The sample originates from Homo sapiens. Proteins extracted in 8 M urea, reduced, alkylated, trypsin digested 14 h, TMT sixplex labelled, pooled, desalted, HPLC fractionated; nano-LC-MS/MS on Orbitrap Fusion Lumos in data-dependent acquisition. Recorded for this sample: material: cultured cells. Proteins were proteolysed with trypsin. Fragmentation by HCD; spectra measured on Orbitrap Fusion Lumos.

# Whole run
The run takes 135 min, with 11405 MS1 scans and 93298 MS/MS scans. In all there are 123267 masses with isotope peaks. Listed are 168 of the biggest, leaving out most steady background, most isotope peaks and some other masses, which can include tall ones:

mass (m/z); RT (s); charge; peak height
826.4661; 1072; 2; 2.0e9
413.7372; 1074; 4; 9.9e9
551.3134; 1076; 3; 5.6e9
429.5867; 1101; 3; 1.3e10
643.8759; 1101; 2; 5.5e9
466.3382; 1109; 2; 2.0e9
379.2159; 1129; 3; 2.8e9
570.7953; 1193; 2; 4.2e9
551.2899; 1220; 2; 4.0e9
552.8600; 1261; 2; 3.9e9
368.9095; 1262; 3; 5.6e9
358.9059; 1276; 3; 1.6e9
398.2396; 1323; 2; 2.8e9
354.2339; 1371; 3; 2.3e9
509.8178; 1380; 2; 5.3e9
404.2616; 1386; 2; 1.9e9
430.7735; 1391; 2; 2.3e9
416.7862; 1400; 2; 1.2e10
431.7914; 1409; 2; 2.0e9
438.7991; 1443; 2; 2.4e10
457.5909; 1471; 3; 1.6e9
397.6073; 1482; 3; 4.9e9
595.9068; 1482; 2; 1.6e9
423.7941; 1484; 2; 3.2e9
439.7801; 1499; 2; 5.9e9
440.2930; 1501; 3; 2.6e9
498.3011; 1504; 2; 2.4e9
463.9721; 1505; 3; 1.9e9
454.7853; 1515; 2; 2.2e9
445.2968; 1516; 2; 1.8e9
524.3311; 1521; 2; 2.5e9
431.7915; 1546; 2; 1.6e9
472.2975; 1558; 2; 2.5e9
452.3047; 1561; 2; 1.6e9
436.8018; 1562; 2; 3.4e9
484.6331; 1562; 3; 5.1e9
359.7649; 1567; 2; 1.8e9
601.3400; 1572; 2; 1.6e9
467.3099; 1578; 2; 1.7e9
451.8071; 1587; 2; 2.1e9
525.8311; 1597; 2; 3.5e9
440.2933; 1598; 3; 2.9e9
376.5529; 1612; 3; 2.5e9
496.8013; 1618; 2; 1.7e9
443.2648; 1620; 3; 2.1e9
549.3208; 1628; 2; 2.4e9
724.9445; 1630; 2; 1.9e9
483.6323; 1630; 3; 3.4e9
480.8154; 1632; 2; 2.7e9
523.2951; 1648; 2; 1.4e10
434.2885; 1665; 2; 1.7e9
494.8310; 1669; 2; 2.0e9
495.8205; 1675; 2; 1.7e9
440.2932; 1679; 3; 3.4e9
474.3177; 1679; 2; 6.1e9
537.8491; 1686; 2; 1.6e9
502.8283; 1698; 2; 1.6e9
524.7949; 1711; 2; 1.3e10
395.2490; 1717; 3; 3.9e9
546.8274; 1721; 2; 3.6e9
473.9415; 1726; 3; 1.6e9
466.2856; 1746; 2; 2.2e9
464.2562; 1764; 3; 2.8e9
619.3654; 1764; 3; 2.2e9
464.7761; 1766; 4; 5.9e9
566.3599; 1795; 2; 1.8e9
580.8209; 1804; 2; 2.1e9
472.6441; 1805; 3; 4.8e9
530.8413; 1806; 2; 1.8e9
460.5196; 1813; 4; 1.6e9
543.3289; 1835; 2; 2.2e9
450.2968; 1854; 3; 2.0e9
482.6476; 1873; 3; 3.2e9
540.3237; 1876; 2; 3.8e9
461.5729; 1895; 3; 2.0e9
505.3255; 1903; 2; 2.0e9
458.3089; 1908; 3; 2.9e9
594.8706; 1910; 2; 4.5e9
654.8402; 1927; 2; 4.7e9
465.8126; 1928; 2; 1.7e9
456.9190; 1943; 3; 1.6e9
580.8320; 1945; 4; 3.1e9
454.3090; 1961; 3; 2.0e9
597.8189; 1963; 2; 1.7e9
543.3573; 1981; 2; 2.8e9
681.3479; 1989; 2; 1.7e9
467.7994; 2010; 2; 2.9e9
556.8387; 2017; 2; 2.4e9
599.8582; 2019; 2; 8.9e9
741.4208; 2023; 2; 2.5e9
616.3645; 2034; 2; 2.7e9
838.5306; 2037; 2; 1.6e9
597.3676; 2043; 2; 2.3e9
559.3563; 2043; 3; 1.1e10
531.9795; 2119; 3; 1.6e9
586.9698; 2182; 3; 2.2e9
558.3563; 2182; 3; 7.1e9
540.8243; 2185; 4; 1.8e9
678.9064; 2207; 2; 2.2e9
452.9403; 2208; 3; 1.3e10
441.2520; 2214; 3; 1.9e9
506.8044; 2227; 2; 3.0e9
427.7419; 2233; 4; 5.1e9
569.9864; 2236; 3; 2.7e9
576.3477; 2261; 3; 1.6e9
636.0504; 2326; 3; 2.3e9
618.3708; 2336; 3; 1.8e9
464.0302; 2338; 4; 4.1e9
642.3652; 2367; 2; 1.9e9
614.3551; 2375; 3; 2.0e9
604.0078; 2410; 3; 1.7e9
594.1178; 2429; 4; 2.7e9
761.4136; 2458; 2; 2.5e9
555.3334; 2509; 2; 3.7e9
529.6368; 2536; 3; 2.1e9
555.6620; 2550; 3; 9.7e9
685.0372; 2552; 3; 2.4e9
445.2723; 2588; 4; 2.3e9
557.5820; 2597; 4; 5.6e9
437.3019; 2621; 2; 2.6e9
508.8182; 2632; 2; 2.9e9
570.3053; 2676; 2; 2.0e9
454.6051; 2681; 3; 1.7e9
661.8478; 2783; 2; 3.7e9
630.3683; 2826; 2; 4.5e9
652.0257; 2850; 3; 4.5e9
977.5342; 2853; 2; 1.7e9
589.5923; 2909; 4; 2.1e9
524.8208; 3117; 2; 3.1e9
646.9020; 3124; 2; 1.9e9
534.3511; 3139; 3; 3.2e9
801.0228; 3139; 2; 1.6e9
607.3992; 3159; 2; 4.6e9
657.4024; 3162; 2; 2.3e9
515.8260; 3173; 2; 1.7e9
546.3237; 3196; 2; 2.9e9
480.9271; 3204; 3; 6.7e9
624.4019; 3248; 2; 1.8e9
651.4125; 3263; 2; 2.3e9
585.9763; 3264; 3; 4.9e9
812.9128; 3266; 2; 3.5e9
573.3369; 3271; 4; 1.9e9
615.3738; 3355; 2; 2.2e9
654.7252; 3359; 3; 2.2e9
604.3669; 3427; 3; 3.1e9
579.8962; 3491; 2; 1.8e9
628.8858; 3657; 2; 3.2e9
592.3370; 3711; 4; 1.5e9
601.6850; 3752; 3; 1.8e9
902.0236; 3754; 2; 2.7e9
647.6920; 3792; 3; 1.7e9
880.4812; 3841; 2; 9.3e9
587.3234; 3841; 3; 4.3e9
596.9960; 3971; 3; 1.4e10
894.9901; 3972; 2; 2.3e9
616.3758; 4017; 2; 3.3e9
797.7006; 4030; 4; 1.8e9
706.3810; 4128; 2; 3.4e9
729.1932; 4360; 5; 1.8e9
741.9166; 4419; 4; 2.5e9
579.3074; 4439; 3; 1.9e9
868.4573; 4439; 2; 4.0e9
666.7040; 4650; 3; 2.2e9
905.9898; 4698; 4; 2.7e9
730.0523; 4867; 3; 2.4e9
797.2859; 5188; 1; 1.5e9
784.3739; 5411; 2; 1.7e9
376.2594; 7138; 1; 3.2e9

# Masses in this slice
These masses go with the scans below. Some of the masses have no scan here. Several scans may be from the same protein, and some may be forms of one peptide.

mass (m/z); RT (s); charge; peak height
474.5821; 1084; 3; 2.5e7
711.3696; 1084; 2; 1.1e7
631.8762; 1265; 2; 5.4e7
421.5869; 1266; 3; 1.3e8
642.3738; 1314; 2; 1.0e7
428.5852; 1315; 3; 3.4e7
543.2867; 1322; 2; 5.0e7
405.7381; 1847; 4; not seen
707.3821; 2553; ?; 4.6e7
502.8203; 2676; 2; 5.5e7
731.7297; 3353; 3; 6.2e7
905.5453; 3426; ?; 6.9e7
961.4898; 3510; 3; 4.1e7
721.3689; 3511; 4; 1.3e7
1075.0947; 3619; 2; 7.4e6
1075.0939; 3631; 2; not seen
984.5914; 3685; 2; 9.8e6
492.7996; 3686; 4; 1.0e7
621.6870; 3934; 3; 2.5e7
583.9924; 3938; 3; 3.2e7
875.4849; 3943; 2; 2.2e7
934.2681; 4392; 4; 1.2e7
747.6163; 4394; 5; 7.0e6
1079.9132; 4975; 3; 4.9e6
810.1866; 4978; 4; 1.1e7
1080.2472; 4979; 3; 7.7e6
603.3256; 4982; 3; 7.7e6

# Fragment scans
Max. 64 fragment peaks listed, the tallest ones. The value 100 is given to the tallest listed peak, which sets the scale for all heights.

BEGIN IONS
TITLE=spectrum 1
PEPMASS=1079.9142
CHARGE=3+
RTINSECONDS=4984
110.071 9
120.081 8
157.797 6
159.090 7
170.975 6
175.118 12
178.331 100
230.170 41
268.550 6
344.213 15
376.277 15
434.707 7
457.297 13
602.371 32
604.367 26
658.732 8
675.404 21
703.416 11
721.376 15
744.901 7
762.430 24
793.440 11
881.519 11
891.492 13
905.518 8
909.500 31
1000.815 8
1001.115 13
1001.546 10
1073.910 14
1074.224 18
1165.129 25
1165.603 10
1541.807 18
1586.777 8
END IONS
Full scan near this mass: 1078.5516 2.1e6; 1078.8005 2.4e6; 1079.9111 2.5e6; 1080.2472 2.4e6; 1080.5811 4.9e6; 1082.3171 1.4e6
Best hit: (tmt)-NLFASFPTEESSINYTFK(tmt)TPEK(tmt)
Reliability: confident, 99%
Not ruled out: none in contention
From: E3 SUMO-protein ligase RanBP2 (RANBP2, P49792)
Ion assignments:
120.081  imm F
230.170  whole tag
344.213  b1
376.277  y1
457.297  b2
602.371  y3
604.367  b3
675.404  b4
703.416  y4
762.430  b5
793.440  y9^2
891.492  b6-18
909.500  b6
1001.546  y13^2
1073.910  precursor-18^3
1074.224  precursor-17^3
1165.129  y16^2

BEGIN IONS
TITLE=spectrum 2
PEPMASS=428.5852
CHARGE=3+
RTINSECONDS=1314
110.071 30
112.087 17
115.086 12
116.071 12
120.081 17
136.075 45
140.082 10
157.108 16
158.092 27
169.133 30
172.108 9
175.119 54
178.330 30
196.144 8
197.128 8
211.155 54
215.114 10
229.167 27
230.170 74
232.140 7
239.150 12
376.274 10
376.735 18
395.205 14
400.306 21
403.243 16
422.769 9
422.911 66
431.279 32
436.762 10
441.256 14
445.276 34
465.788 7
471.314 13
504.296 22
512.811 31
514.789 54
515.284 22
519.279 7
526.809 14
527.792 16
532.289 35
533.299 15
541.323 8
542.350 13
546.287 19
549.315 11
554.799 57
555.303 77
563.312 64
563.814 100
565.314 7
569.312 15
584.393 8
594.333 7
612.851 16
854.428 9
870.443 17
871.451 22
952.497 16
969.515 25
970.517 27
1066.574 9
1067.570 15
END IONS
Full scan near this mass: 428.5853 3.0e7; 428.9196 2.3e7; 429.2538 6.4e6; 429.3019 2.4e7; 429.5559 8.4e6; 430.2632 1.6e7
Best hit: RVFEK(tmt)YGR
Reliability: confident, 99%
Not ruled out: none in contention
From: Serine/arginine-rich splicing factor 2 (SRSF2, Q01130) (or a close relative)
Ion assignments:
112.087  imm R-17
120.081  b2-17^2
136.075  imm Y
157.108  y1-18
158.092  y1-17
175.119  y1
215.114  y2-17
230.170  whole tag
232.140  y2
239.150  b2-17
376.735  y4^2
395.205  y3
403.243  b3
422.911  precursor-17^3
436.762  b5-17^2
441.256  y5^2
445.276  b5^2
504.296  a4
514.789  y6^2
526.809  b6^2
532.289  b4

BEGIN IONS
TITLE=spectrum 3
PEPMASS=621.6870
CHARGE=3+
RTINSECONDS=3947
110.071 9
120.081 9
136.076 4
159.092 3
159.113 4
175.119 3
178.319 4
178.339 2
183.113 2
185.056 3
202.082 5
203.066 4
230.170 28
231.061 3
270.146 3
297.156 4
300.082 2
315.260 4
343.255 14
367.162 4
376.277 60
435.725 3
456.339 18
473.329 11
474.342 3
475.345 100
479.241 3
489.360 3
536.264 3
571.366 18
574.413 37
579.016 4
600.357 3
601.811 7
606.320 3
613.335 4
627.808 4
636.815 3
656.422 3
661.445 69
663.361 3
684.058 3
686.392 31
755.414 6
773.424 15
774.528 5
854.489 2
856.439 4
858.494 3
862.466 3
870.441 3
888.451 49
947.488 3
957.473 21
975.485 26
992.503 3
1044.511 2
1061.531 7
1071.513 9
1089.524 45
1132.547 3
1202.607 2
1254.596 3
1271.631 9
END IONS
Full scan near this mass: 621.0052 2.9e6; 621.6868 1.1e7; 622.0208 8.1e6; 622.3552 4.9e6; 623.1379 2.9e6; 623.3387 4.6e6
Best hit: (tmt)-IIDDSDSNLSVVK(tmt)
Reliability: leaning, 65%
Not ruled out: (tmt)-ILDDSDSNLSVVK(tmt) (doubtful, 35%)
From: E3 SUMO-protein ligase RanBP2 (RANBP2, P49792) (or a close relative)
Ion assignments (top candidate):
185.056  internal DS-18
202.082  internal SN
203.066  internal DS
230.170  whole tag
231.061  internal DD
315.260  a1
343.255  b1
376.277  y1
456.339  b2
475.345  y2
571.366  b3
574.413  y3
661.445  y4
686.392  b4
755.414  b5-18
773.424  b5
774.528  y5
870.441  b6-18
888.451  b6
947.488  a7
957.473  b7-18
975.485  b7
1061.531  a8
1071.513  b8-18
1089.524  b8
1202.607  b9
1271.631  b10-18

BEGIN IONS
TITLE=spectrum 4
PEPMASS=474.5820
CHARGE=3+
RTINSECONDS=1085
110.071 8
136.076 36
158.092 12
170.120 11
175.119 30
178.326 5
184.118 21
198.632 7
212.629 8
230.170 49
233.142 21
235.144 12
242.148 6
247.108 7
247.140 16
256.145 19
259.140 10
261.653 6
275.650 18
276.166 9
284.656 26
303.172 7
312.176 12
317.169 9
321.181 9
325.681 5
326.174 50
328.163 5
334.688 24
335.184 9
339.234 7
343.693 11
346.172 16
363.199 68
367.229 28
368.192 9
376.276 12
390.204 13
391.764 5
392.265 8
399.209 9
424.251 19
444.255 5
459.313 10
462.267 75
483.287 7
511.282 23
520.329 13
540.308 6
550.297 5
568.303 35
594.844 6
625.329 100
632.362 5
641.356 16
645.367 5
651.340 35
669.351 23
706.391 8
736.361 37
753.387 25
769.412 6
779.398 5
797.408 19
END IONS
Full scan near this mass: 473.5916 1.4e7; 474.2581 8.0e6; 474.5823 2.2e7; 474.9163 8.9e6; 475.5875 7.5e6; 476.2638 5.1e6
Best hit: (tmt)-HGSGTQYVSTR
Reliability: confident, 99%
Not ruled out: none in contention
From: Protein ARK2N (ARK2N, Q96B23)
Ion assignments:
110.071  imm H
136.076  imm Y
158.092  y1-17
175.119  y1
184.118  b1^2
212.629  b2^2
230.170  whole tag
247.140  b3-18^2
256.145  b3^2
259.140  y2-17
275.650  b4-18^2
276.166  y2
284.656  b4^2
326.174  b5-18^2
339.234  a1
346.172  y3-17
363.199  y3
367.229  b1
368.192  y6-18^2
390.204  b6-18^2
399.209  b6^2
424.251  b2
444.255  y4-18
462.267  y4
483.287  a3
511.282  b3
540.308  a4
550.297  b4-18
568.303  b4
625.329  y5
641.356  a5
651.340  b5-18
669.351  b5
736.361  y6-17
753.387  y6
769.412  a6
779.398  b6-18
797.408  b6

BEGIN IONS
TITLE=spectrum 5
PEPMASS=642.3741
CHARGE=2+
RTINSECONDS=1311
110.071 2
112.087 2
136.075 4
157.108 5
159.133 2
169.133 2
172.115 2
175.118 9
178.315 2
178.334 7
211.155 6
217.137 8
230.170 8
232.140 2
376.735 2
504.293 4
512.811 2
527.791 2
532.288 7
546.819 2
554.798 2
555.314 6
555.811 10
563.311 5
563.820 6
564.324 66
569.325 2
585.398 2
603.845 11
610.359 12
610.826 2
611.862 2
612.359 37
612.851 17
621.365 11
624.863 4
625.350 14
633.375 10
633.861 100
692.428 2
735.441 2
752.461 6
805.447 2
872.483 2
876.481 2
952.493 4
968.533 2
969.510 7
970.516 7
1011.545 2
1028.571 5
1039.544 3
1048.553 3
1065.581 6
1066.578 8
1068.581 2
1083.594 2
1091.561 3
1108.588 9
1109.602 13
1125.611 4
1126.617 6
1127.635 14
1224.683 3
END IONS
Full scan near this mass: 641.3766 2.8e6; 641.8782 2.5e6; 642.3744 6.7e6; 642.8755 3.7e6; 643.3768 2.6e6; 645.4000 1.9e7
The same neutral mass as scan 2, at another charge and at about the same time. Recurring here: that scan's b4, y1, y2 and y4^2.
Best hit: RVFEK(tmt)YGR
Reliability: fairly confident, 90%
Not ruled out: none in contention
From: Serine/arginine-rich splicing factor 2 (SRSF2, Q01130) (or a close relative)
Ion assignments:
112.087  imm R-17
136.075  imm Y
157.108  y1-18
175.118  y1
230.170  whole tag
232.140  y2
376.735  y4^2
504.293  a4
532.288  b4
555.314  b7^2
555.811  y7-17^2
564.324  y7^2
633.375  precursor-18^2
633.861  precursor-17^2
735.441  y4-17
752.461  y4
1011.545  y6-17
1028.571  y6
1127.635  y7

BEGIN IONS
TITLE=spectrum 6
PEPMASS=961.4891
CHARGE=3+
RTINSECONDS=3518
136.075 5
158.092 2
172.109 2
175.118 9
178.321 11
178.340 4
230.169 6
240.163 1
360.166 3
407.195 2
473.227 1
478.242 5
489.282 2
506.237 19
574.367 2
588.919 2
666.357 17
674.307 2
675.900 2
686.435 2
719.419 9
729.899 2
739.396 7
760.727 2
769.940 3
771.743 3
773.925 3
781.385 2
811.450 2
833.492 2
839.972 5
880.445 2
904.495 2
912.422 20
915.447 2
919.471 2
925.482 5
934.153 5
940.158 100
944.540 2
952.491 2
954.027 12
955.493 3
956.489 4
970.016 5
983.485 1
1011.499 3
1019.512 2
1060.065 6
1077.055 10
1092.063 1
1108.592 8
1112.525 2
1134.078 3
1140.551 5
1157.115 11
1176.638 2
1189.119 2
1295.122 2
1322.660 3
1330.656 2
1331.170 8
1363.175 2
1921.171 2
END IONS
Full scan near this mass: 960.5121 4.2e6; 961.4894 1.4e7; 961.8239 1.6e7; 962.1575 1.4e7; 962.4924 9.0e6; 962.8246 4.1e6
Best hit: (ac)-SYGRPPPDVEGM(ox)TSLK(tmt)VDNLTYR
Reliability: confident, 99%
Not ruled out: none in contention
From: Serine/arginine-rich splicing factor 2 (SRSF2, Q01130)
Ion assignments:
136.075  imm Y
158.092  y1-17
175.118  y1
230.169  whole tag
407.195  internal PPPD
478.242  a4
506.237  b4
666.357  y5
675.900  y9^2
719.419  y10^2
769.940  y11^2
781.385  y6
880.445  y7
912.422  b8
940.158  precursor-64^3
955.493  precursor-18^3
1011.499  b9
1060.065  y17-64^2
1092.063  y17^2
1157.115  y19-64^2
1189.119  y19^2

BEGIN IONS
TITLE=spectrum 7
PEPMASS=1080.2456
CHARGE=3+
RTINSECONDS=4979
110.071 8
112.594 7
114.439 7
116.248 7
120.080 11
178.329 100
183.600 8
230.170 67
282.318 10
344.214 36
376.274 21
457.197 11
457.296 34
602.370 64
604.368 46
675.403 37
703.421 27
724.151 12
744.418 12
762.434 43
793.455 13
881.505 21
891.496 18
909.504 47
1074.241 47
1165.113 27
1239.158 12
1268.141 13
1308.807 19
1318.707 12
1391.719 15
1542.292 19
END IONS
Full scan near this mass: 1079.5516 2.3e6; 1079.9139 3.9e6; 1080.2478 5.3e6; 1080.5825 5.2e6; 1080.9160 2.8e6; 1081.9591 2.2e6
Best hit: (tmt)-NLFASFPTEESSINYTFK(tmt)TPEK(tmt) at M+1
Reliability: confident, 99%
Not ruled out: none in contention
From: E3 SUMO-protein ligase RanBP2 (RANBP2, P49792)
Ion assignments:
120.080  imm F
230.170  whole tag
344.214  b1
376.274  y1
457.296  b2
602.370  y3
604.368  b3
675.403  b4
703.421  y4
744.418  b5-18
762.434  b5
793.455  y9^2
881.505  a6
891.496  b6-18
909.504  b6
1074.241  precursor-17^3
1165.113  y16^2
1268.141  b18^2
1308.807  y7
1318.707  b19^2

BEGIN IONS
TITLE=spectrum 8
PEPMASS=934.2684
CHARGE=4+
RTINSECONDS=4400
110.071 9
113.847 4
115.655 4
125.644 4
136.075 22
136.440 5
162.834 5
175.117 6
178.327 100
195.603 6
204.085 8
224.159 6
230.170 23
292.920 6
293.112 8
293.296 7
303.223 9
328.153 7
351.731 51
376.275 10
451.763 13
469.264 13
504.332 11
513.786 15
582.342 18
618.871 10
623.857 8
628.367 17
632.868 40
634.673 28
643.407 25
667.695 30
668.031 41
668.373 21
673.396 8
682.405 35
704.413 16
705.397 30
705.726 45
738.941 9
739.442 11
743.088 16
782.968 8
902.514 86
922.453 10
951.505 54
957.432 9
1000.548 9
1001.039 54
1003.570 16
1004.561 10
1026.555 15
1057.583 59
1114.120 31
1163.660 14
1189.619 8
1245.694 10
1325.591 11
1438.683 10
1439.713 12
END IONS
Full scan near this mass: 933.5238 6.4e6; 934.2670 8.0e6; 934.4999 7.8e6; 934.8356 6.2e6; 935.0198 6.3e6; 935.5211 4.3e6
Best hit: (tmt)-K(tmt)K(tmt)PEDSPSDDDVLIVYELTPTAEQK(tmt)
Reliability: confident, 99%
Not ruled out: none in contention
From: E3 SUMO-protein ligase RanBP2 (RANBP2, P49792)
Ion assignments:
136.075  imm Y
230.170  whole tag
293.112  internal YE
376.275  y1
451.763  y6^2
504.332  y2
634.673  b11^3
643.407  b5^2
667.695  b12^3
668.031  b12^3 isotope
704.413  y4
705.397  b13^3
705.726  b13^3 isotope
743.088  b14^3
902.514  y6
951.505  b11^2
1001.039  b12^2
1003.570  y7
1057.583  b13^2
1114.120  b14^2
1163.660  b15^2
1245.694  y9

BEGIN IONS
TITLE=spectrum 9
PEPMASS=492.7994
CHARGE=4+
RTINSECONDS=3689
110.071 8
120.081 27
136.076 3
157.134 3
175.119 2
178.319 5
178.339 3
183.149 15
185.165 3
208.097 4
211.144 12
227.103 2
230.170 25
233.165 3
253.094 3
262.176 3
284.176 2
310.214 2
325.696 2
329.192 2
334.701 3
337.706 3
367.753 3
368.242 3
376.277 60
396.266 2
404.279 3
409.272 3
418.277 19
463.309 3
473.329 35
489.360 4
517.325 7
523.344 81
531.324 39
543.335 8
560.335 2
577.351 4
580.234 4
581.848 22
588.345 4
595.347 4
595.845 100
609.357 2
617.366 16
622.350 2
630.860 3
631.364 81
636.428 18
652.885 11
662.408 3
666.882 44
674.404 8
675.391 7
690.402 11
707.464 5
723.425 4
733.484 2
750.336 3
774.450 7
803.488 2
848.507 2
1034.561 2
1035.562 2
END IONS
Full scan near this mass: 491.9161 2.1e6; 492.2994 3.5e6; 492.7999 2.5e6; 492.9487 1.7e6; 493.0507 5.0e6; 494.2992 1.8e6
Best hit: (tmt)-FK(tmt)TPEEAALFK(tmt)
Reliability: confident, 99%
Not ruled out: none in contention
From: E3 SUMO-protein ligase RanBP2 (RANBP2, P49792)
Ion assignments:
120.081  imm F
227.103  internal PE
230.170  whole tag
262.176  y2^2
367.753  b2^2
376.277  y1
409.272  b3-18^2
418.277  b3^2
523.344  y2
531.324  b5^2
595.845  b6^2
631.364  b7^2
636.428  y3
666.882  b8^2
707.464  y4
723.425  b9^2

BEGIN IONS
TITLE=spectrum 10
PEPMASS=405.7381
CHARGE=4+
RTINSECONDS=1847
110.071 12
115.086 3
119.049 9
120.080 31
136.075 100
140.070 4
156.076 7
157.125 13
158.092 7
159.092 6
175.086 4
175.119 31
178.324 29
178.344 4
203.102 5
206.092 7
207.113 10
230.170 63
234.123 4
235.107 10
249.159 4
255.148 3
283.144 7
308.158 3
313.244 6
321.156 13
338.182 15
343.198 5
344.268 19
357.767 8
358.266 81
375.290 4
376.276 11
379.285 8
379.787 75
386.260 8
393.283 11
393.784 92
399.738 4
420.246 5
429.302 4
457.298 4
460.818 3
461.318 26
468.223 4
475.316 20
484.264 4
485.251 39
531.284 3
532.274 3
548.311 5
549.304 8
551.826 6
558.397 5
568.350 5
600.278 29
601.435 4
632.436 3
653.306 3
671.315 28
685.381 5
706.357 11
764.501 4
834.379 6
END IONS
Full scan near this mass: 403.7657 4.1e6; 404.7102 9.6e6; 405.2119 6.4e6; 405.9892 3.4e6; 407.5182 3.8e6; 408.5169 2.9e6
Best hit: (tmt)-KK(tmt)AYADFYR
Reliability: fairly confident, 95%
Not ruled out: none in contention
From: Cytochrome c oxidase subunit 6C (COX6C, P09669)
Ion assignments:
120.080  imm F
136.075  imm Y
158.092  y1-17
175.119  y1
207.113  internal AY-28
230.170  whole tag
235.107  internal AY
321.156  y2-17
338.182  y2
358.266  b1
393.784  b3^2
429.302  internal K(tmt)A
468.223  y3-17
475.316  b4^2
485.251  y3
568.350  b6^2
600.278  y4
653.306  y5-18
671.315  y5
834.379  y6

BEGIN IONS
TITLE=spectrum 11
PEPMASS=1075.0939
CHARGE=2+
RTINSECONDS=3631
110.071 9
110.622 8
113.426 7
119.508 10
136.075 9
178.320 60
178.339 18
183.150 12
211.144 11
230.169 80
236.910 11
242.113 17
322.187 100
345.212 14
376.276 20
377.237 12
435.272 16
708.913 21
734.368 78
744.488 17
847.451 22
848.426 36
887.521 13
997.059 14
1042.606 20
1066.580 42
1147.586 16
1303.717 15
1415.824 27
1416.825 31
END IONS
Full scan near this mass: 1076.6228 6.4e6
Best hit: (tmt)-FGQGDLPK(tmt)PINSDFR
Reliability: fairly confident, 90%
Not ruled out: none in contention
From: E3 SUMO-protein ligase RanBP2 (RANBP2, P49792)
Ion assignments:
183.150  internal LP-28
211.144  internal LP
230.169  whole tag
322.187  y2
377.237  b1
734.368  b5
847.451  b6
848.426  y7
1066.580  precursor-17^2
1415.824  y10
1416.825  y10 isotope

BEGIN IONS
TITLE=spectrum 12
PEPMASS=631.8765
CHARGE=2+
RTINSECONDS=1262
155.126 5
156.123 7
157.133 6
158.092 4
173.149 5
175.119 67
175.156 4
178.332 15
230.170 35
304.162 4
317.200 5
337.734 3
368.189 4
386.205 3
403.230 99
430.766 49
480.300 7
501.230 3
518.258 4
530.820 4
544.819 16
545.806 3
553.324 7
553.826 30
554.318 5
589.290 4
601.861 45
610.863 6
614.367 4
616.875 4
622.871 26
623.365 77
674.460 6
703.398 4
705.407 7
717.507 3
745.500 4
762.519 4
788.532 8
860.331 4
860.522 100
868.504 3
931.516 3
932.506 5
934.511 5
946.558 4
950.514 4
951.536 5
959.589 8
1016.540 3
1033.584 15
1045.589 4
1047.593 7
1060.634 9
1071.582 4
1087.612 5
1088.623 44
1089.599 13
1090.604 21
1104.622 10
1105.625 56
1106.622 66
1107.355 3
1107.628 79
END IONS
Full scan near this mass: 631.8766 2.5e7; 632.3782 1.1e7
Best hit: (tmt)-SK(tmt)ADVER
Reliability: confident, 99%
Not ruled out: none in contention
From: E3 SUMO-protein ligase RanBP2 (RANBP2, P49792) (or a close relative)
Ion assignments:
158.092  y1-17
175.119  y1
230.170  whole tag
304.162  y2
317.200  b1
386.205  y3-17
403.230  y3
430.766  b4^2
480.300  b5^2
501.230  y4-17
518.258  y4
544.819  b6^2
589.290  y5
622.871  precursor-18^2
623.365  precursor-17^2
674.460  b2
717.507  a3
745.500  b3
860.522  b4
946.558  y6
959.589  b5
1060.634  a6
1088.623  b6

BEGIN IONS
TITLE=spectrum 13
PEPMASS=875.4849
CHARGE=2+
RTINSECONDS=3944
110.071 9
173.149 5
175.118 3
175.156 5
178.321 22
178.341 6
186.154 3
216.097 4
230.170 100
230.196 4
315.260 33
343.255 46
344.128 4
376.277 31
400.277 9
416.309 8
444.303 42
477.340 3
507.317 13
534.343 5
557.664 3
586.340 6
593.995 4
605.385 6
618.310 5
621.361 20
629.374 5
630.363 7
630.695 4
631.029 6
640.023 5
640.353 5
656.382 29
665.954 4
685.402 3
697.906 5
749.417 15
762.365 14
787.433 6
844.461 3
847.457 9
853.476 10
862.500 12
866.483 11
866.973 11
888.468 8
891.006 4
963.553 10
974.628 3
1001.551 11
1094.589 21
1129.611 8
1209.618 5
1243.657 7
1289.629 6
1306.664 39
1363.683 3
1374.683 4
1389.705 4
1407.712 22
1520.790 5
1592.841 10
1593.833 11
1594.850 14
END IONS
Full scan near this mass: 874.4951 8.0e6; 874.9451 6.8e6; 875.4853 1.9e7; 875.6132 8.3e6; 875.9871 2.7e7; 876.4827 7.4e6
Best hit: (tmt)-ITPDMTLQNMK(tmt)
Reliability: confident, 99%
Not ruled out: none in contention
From: E3 SUMO-protein ligase RanBP2 (RANBP2, P49792)
Ion assignments:
230.170  whole tag
315.260  a1
343.255  b1
344.128  internal PDM
376.277  y1
416.309  a2
444.303  b2
507.317  y2
621.361  y3
656.382  b4
749.417  y4
787.433  b5
862.500  y5
866.483  precursor-18^2
866.973  precursor-17^2
888.468  b6
963.553  y6
1001.551  b7
1094.589  y7
1129.611  b8
1209.618  y8
1243.657  b9
1289.629  y9-17
1306.664  y9
1374.683  b10
1389.705  y10-18
1407.712  y10

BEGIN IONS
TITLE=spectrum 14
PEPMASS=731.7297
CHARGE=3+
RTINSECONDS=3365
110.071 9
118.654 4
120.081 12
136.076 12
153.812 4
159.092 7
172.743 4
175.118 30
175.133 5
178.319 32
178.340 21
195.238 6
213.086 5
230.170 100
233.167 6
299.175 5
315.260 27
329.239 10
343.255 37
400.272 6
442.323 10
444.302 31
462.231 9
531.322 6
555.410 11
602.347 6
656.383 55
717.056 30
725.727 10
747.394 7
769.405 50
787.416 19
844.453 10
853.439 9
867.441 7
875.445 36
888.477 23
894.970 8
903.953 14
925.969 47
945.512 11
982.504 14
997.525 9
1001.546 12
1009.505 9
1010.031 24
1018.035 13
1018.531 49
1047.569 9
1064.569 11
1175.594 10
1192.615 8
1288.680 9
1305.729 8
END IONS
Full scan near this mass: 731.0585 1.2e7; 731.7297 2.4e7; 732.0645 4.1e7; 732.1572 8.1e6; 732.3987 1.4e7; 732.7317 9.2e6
Compared with scan 13, the neutral mass is about 443.21 Da heavier. Shared peaks include that scan's b1, b2, b4, b5, b6 and b7. Moved by the same mass: scan 13's y3 to 1064.569 (y7 here), y4 to 1192.615 (y8 here), y5 to 1305.729 (y9 here).
Best hit: (tmt)-ITPDMTLQNMK(tmt)GTER
Reliability: confident, 99%
Not ruled out: none in contention
From: E3 SUMO-protein ligase RanBP2 (RANBP2, P49792)
Ion assignments:
175.118  y1
213.086  internal PD
230.170  whole tag
315.260  a1
343.255  b1
444.302  b2
462.231  y4
656.383  b4
725.727  precursor-18^3
769.405  y11^2
787.416  b5
875.445  y13^2
888.477  b6
925.969  y14^2
945.512  b13^2
1001.546  b7
1010.031  b14^2
1064.569  y7
1175.594  y8-17
1192.615  y8
1288.680  y9-17
1305.729  y9

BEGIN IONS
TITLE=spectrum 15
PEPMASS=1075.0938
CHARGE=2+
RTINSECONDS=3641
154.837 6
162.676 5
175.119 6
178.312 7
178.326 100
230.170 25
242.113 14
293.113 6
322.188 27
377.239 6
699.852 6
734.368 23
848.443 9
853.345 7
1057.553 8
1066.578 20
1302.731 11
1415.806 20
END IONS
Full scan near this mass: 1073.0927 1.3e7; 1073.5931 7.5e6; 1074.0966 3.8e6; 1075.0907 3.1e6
The same precursor as scan 11 and at about the same time. The peaks in common include scan 11's b1, b5 and y2.
Best hit: (tmt)-FGQGDLPK(tmt)PINSDFR
Reliability: fairly confident, 90%
Not ruled out: none in contention
From: E3 SUMO-protein ligase RanBP2 (RANBP2, P49792)
Ion assignments:
175.119  y1
230.170  whole tag
322.188  y2
377.239  b1
734.368  b5
1066.578  precursor-17^2
1302.731  y9

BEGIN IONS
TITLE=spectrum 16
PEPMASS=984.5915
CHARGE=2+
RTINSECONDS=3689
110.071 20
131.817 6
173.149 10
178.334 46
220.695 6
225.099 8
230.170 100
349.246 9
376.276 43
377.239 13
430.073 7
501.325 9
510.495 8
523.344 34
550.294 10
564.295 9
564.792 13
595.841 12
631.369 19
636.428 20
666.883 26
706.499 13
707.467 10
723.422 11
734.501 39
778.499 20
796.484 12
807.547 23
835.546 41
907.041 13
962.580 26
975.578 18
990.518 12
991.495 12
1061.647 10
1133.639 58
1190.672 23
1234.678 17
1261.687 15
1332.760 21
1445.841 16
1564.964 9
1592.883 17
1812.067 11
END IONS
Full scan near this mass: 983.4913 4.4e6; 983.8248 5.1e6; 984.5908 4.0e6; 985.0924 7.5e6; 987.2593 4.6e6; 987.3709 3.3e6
The same neutral mass as scan 9, at another charge and at about the same time. Shared peaks include that scan's b6^2, b7^2, b8^2, b9^2, y1, y2, y3 and y4.
Best hit: (tmt)-FK(tmt)TPEEAALFK(tmt)
Reliability: confident, 99%
Not ruled out: none in contention
From: E3 SUMO-protein ligase RanBP2 (RANBP2, P49792)
Ion assignments:
230.170  whole tag
349.246  a1
376.276  y1
377.239  b1
523.344  y2
595.841  b6^2
631.369  b7^2
636.428  y3
666.883  b8^2
706.499  a2
707.467  y4
723.422  b9^2
734.501  b2
778.499  y5
796.484  y10^2
807.547  a3
835.546  b3
975.578  precursor-18^2
1061.647  b5
1133.639  y8
1190.672  b6
1234.678  y9
1332.760  b8
1445.841  b9
1592.883  b10

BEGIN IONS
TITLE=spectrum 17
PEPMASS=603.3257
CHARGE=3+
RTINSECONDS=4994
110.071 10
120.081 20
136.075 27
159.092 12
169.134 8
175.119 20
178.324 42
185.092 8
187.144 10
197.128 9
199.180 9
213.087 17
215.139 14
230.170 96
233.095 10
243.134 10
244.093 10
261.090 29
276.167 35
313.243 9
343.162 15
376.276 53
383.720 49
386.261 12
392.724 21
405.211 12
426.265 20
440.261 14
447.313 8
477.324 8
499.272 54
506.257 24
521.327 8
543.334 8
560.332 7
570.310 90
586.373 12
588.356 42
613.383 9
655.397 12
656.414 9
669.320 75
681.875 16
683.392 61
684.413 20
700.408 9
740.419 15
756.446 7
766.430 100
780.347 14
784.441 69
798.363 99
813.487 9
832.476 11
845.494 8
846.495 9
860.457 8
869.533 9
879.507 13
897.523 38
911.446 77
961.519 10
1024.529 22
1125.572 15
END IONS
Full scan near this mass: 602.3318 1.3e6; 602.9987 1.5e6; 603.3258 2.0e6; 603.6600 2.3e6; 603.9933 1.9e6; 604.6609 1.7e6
Best hit: (tmt)-GPDALTLLEYTETR
Reliability: confident, 99%
Not ruled out: none in contention
From: CDK5 regulatory subunit-associated protein 3 (CDK5RAP3, Q96JB5)
Ion assignments:
136.075  imm Y
175.119  y1
185.092  internal PD-28
187.144  internal LT-28
197.128  internal LT-18
213.087  internal PD
215.139  internal LT
230.170  whole tag
243.134  internal LE
276.167  y2
405.211  y3
499.272  b3
506.257  y4
570.310  b4
655.397  a5
669.320  y5
683.392  b5
756.446  a6
766.430  b6-18
780.347  y6-18
784.441  b6
798.363  y6
869.533  a7
879.507  b7-18
897.523  b7
911.446  y7
1024.529  y8
1125.572  y9

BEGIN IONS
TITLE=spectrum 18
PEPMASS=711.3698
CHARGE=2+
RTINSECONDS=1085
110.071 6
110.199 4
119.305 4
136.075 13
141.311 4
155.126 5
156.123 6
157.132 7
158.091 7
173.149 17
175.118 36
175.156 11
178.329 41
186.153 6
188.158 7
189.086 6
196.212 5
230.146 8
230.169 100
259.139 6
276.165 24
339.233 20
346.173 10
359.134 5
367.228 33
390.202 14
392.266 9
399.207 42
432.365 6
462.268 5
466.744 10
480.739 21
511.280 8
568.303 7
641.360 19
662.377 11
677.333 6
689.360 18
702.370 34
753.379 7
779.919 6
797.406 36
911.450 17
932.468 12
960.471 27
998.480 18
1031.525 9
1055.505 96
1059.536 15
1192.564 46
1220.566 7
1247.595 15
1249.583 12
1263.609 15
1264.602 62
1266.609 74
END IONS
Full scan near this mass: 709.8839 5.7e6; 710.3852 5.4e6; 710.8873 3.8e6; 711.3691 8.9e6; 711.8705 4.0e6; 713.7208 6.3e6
The same neutral mass as scan 4, in a different charge state and at about the same time. Recurring here: that scan's b3, b4, b6, b6^2, y1, y2, y4 and y6.
Best hit: (tmt)-HGSGTQYVSTR
Reliability: confident, 99%
Not ruled out: none in contention
From: Protein ARK2N (ARK2N, Q96B23)
Ion assignments:
110.071  imm H
136.075  imm Y
158.091  y1-17
175.118  y1
189.086  internal ST
230.169  whole tag
259.139  y2-17
276.165  y2
339.233  a1
346.173  y3-17
367.228  b1
390.202  b6-18^2
399.207  b6^2
462.268  y4
480.739  b7^2
511.280  b3
568.303  b4
702.370  precursor-18^2
753.379  y6
797.406  b6
911.450  y8
932.468  a7
960.471  b7
998.480  y9
1055.505  y10
1059.536  b8

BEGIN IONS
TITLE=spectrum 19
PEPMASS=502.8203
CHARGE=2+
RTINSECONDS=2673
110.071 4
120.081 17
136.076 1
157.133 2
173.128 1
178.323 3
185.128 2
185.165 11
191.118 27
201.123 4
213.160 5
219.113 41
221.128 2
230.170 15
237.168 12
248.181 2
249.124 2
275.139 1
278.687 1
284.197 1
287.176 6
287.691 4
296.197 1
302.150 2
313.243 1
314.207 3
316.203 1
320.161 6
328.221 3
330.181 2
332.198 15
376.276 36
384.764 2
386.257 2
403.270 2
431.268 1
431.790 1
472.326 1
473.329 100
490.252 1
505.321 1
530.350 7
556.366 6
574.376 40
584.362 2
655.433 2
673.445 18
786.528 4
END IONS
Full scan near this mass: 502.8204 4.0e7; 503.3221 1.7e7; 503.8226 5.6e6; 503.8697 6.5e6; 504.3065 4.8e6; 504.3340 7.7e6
Best hit: FALVTPK(tmt)
Reliability: confident, 98%
Not ruled out: none in contention
From: E3 SUMO-protein ligase RanBP2 (RANBP2, P49792)
Ion assignments:
120.081  imm F
157.133  internal AL-28
173.128  internal VT-28
185.128  internal AL
185.165  internal LV-28
191.118  a2
201.123  internal VT
213.160  internal LV
219.113  b2
230.170  whole tag
284.197  internal ALV
296.197  internal LVT-18
314.207  internal LVT
328.221  y4-18^2
332.198  b3
376.276  y1
384.764  y5-18^2
403.270  a4
431.268  b4
473.329  y2
556.366  y3-18
574.376  y3
655.433  y4-18
673.445  y4
786.528  y5

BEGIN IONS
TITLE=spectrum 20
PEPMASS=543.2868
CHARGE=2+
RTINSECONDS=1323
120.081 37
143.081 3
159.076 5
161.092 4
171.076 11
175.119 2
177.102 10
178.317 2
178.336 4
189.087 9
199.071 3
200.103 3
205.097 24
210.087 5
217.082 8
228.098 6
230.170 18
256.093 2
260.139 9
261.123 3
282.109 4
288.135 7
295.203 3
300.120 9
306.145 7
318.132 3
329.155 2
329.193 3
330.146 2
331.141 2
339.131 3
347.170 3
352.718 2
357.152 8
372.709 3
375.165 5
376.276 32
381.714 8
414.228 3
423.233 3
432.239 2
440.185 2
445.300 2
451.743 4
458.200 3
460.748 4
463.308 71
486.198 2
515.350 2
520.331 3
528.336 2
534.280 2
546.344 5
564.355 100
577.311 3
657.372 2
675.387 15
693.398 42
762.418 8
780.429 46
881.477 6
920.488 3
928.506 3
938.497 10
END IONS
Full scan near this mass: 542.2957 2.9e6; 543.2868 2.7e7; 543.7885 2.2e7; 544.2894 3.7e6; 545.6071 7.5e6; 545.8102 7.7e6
Best hit: FGTSETSK(tmt)
Reliability: confident, 99%
Not ruled out: none in contention
From: E3 SUMO-protein ligase RanBP2 (RANBP2, P49792)
Ion assignments:
120.081  imm F
159.076  internal GT
161.092  internal TS-28
171.076  internal TS-18
177.102  a2
189.087  internal TS
199.071  internal SE-18
205.097  b2
217.082  internal SE
230.170  whole tag
288.135  b3-18
300.120  internal TSE-18
306.145  b3
318.132  internal TSE
375.165  b4-18
376.276  y1
381.714  y5-18^2
432.239  y6-18^2
445.300  y2-18
460.748  y7-18^2
463.308  y2
534.280  precursor-18^2
546.344  y3-18
564.355  y3
675.387  y4-18
693.398  y4
762.418  y5-18
780.429  y5
881.477  y6
920.488  y7-18
938.497  y7

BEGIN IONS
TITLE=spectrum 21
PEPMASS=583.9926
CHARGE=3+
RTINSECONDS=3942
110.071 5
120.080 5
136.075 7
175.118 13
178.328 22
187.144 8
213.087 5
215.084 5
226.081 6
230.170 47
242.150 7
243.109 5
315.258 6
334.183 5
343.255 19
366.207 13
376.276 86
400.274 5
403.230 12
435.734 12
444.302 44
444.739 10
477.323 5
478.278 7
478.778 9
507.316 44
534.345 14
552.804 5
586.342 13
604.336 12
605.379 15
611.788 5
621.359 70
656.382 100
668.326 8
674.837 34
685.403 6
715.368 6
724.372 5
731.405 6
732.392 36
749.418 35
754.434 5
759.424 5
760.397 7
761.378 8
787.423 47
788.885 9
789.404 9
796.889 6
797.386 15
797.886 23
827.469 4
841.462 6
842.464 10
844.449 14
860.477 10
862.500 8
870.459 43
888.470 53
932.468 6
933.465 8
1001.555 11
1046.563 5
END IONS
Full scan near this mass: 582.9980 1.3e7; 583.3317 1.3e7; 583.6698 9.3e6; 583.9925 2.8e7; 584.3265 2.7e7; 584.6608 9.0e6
The same neutral mass as scan 13, at another charge and at about the same time. The peaks in common include scan 13's b5, b6, b7, y1, y2, y3, y4 and y5.
Best hit: (tmt)-ITPDMTLQNMK(tmt)
Reliability: confident, 99%
Not ruled out: none in contention
From: E3 SUMO-protein ligase RanBP2 (RANBP2, P49792)
Ion assignments:
213.087  internal PD
230.170  whole tag
242.150  internal LQ
243.109  internal QN
315.258  a1
343.255  b1
376.276  y1
444.302  b2
507.316  y2
604.336  y3-17
621.359  y3
656.382  b4
731.405  y4-18
732.392  y4-17
749.418  y4
759.424  a5
787.423  b5
860.477  a6
862.500  y5
870.459  b6-18
888.470  b6
1001.555  b7
Probable co-eluting peptide: (tmt)-LGGEVSC(cam)LVAGTK(tmt), charge 3, m/z 583.67; its peaks: b2 400.274, y2 477.323, y3 534.345, b4 586.342, y4 605.379, b5 685.403, b7 932.468

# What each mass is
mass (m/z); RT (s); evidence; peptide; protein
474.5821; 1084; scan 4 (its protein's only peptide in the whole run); (tmt)-HGSGTQYVSTR; ARK2N (rests on one peptide)
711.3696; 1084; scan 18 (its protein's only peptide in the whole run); (tmt)-HGSGTQYVSTR; ARK2N (rests on one peptide)
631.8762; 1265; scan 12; (tmt)-SK(tmt)ADVER; RANBP2 (or a close relative)
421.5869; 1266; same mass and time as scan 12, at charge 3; (tmt)-SK(tmt)ADVER; RANBP2 (or a close relative)
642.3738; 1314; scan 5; RVFEK(tmt)YGR; SRSF2 (or a close relative)
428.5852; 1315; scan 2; RVFEK(tmt)YGR; SRSF2 (or a close relative)
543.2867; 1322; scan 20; FGTSETSK(tmt); RANBP2
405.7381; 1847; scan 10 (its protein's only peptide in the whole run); (tmt)-KK(tmt)AYADFYR; COX6C (rests on one peptide)
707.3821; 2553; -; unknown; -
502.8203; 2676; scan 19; FALVTPK(tmt); RANBP2
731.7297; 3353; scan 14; (tmt)-ITPDMTLQNMK(tmt)GTER; RANBP2
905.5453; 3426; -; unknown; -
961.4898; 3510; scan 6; (ac)-SYGRPPPDVEGM(ox)TSLK(tmt)VDNLTYR; SRSF2
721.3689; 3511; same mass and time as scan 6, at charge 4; (ac)-SYGRPPPDVEGM(ox)TSLK(tmt)VDNLTYR; SRSF2
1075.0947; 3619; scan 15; (tmt)-FGQGDLPK(tmt)PINSDFR; RANBP2
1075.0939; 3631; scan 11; (tmt)-FGQGDLPK(tmt)PINSDFR; RANBP2
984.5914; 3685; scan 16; (tmt)-FK(tmt)TPEEAALFK(tmt); RANBP2
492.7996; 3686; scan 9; (tmt)-FK(tmt)TPEEAALFK(tmt); RANBP2
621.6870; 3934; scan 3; (tmt)-IIDDSDSNLSVVK(tmt) (I or L uncertain); RANBP2 (or a close relative)
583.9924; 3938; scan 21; (tmt)-ITPDMTLQNMK(tmt); RANBP2
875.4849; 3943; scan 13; (tmt)-ITPDMTLQNMK(tmt); RANBP2
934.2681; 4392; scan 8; (tmt)-K(tmt)K(tmt)PEDSPSDDDVLIVYELTPTAEQK(tmt); RANBP2
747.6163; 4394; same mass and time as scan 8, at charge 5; (tmt)-K(tmt)K(tmt)PEDSPSDDDVLIVYELTPTAEQK(tmt); RANBP2
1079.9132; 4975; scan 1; (tmt)-NLFASFPTEESSINYTFK(tmt)TPEK(tmt); RANBP2
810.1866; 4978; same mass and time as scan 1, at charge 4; (tmt)-NLFASFPTEESSINYTFK(tmt)TPEK(tmt); RANBP2
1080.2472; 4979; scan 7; (tmt)-NLFASFPTEESSINYTFK(tmt)TPEK(tmt) at M+1; RANBP2
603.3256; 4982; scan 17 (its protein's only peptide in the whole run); (tmt)-GPDALTLLEYTETR; CDK5RAP3 (rests on one peptide)

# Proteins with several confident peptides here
- Scans 1, 3, 7, 8, 9, 11, 12, 13, 14, 15, 16, 19, 20 and 21: 10 peptides of E3 SUMO-protein ligase RanBP2 (RANBP2, P49792). These scans cover residues 4-10, 721-733, 1285-1295, 1408-1414, 1459-1473, 1523-1530, 2386-2400, 2595-2616 and 2621-2645 of its 3224 residues. 2 of the peptides could also come from a close relative.
- Scans 2, 5 and 6: 2 peptides of Serine/arginine-rich splicing factor 2 (SRSF2, Q01130). These scans cover residues 2-24 and 32-39 of its 221 residues. 1 of the peptides could also come from a close relative.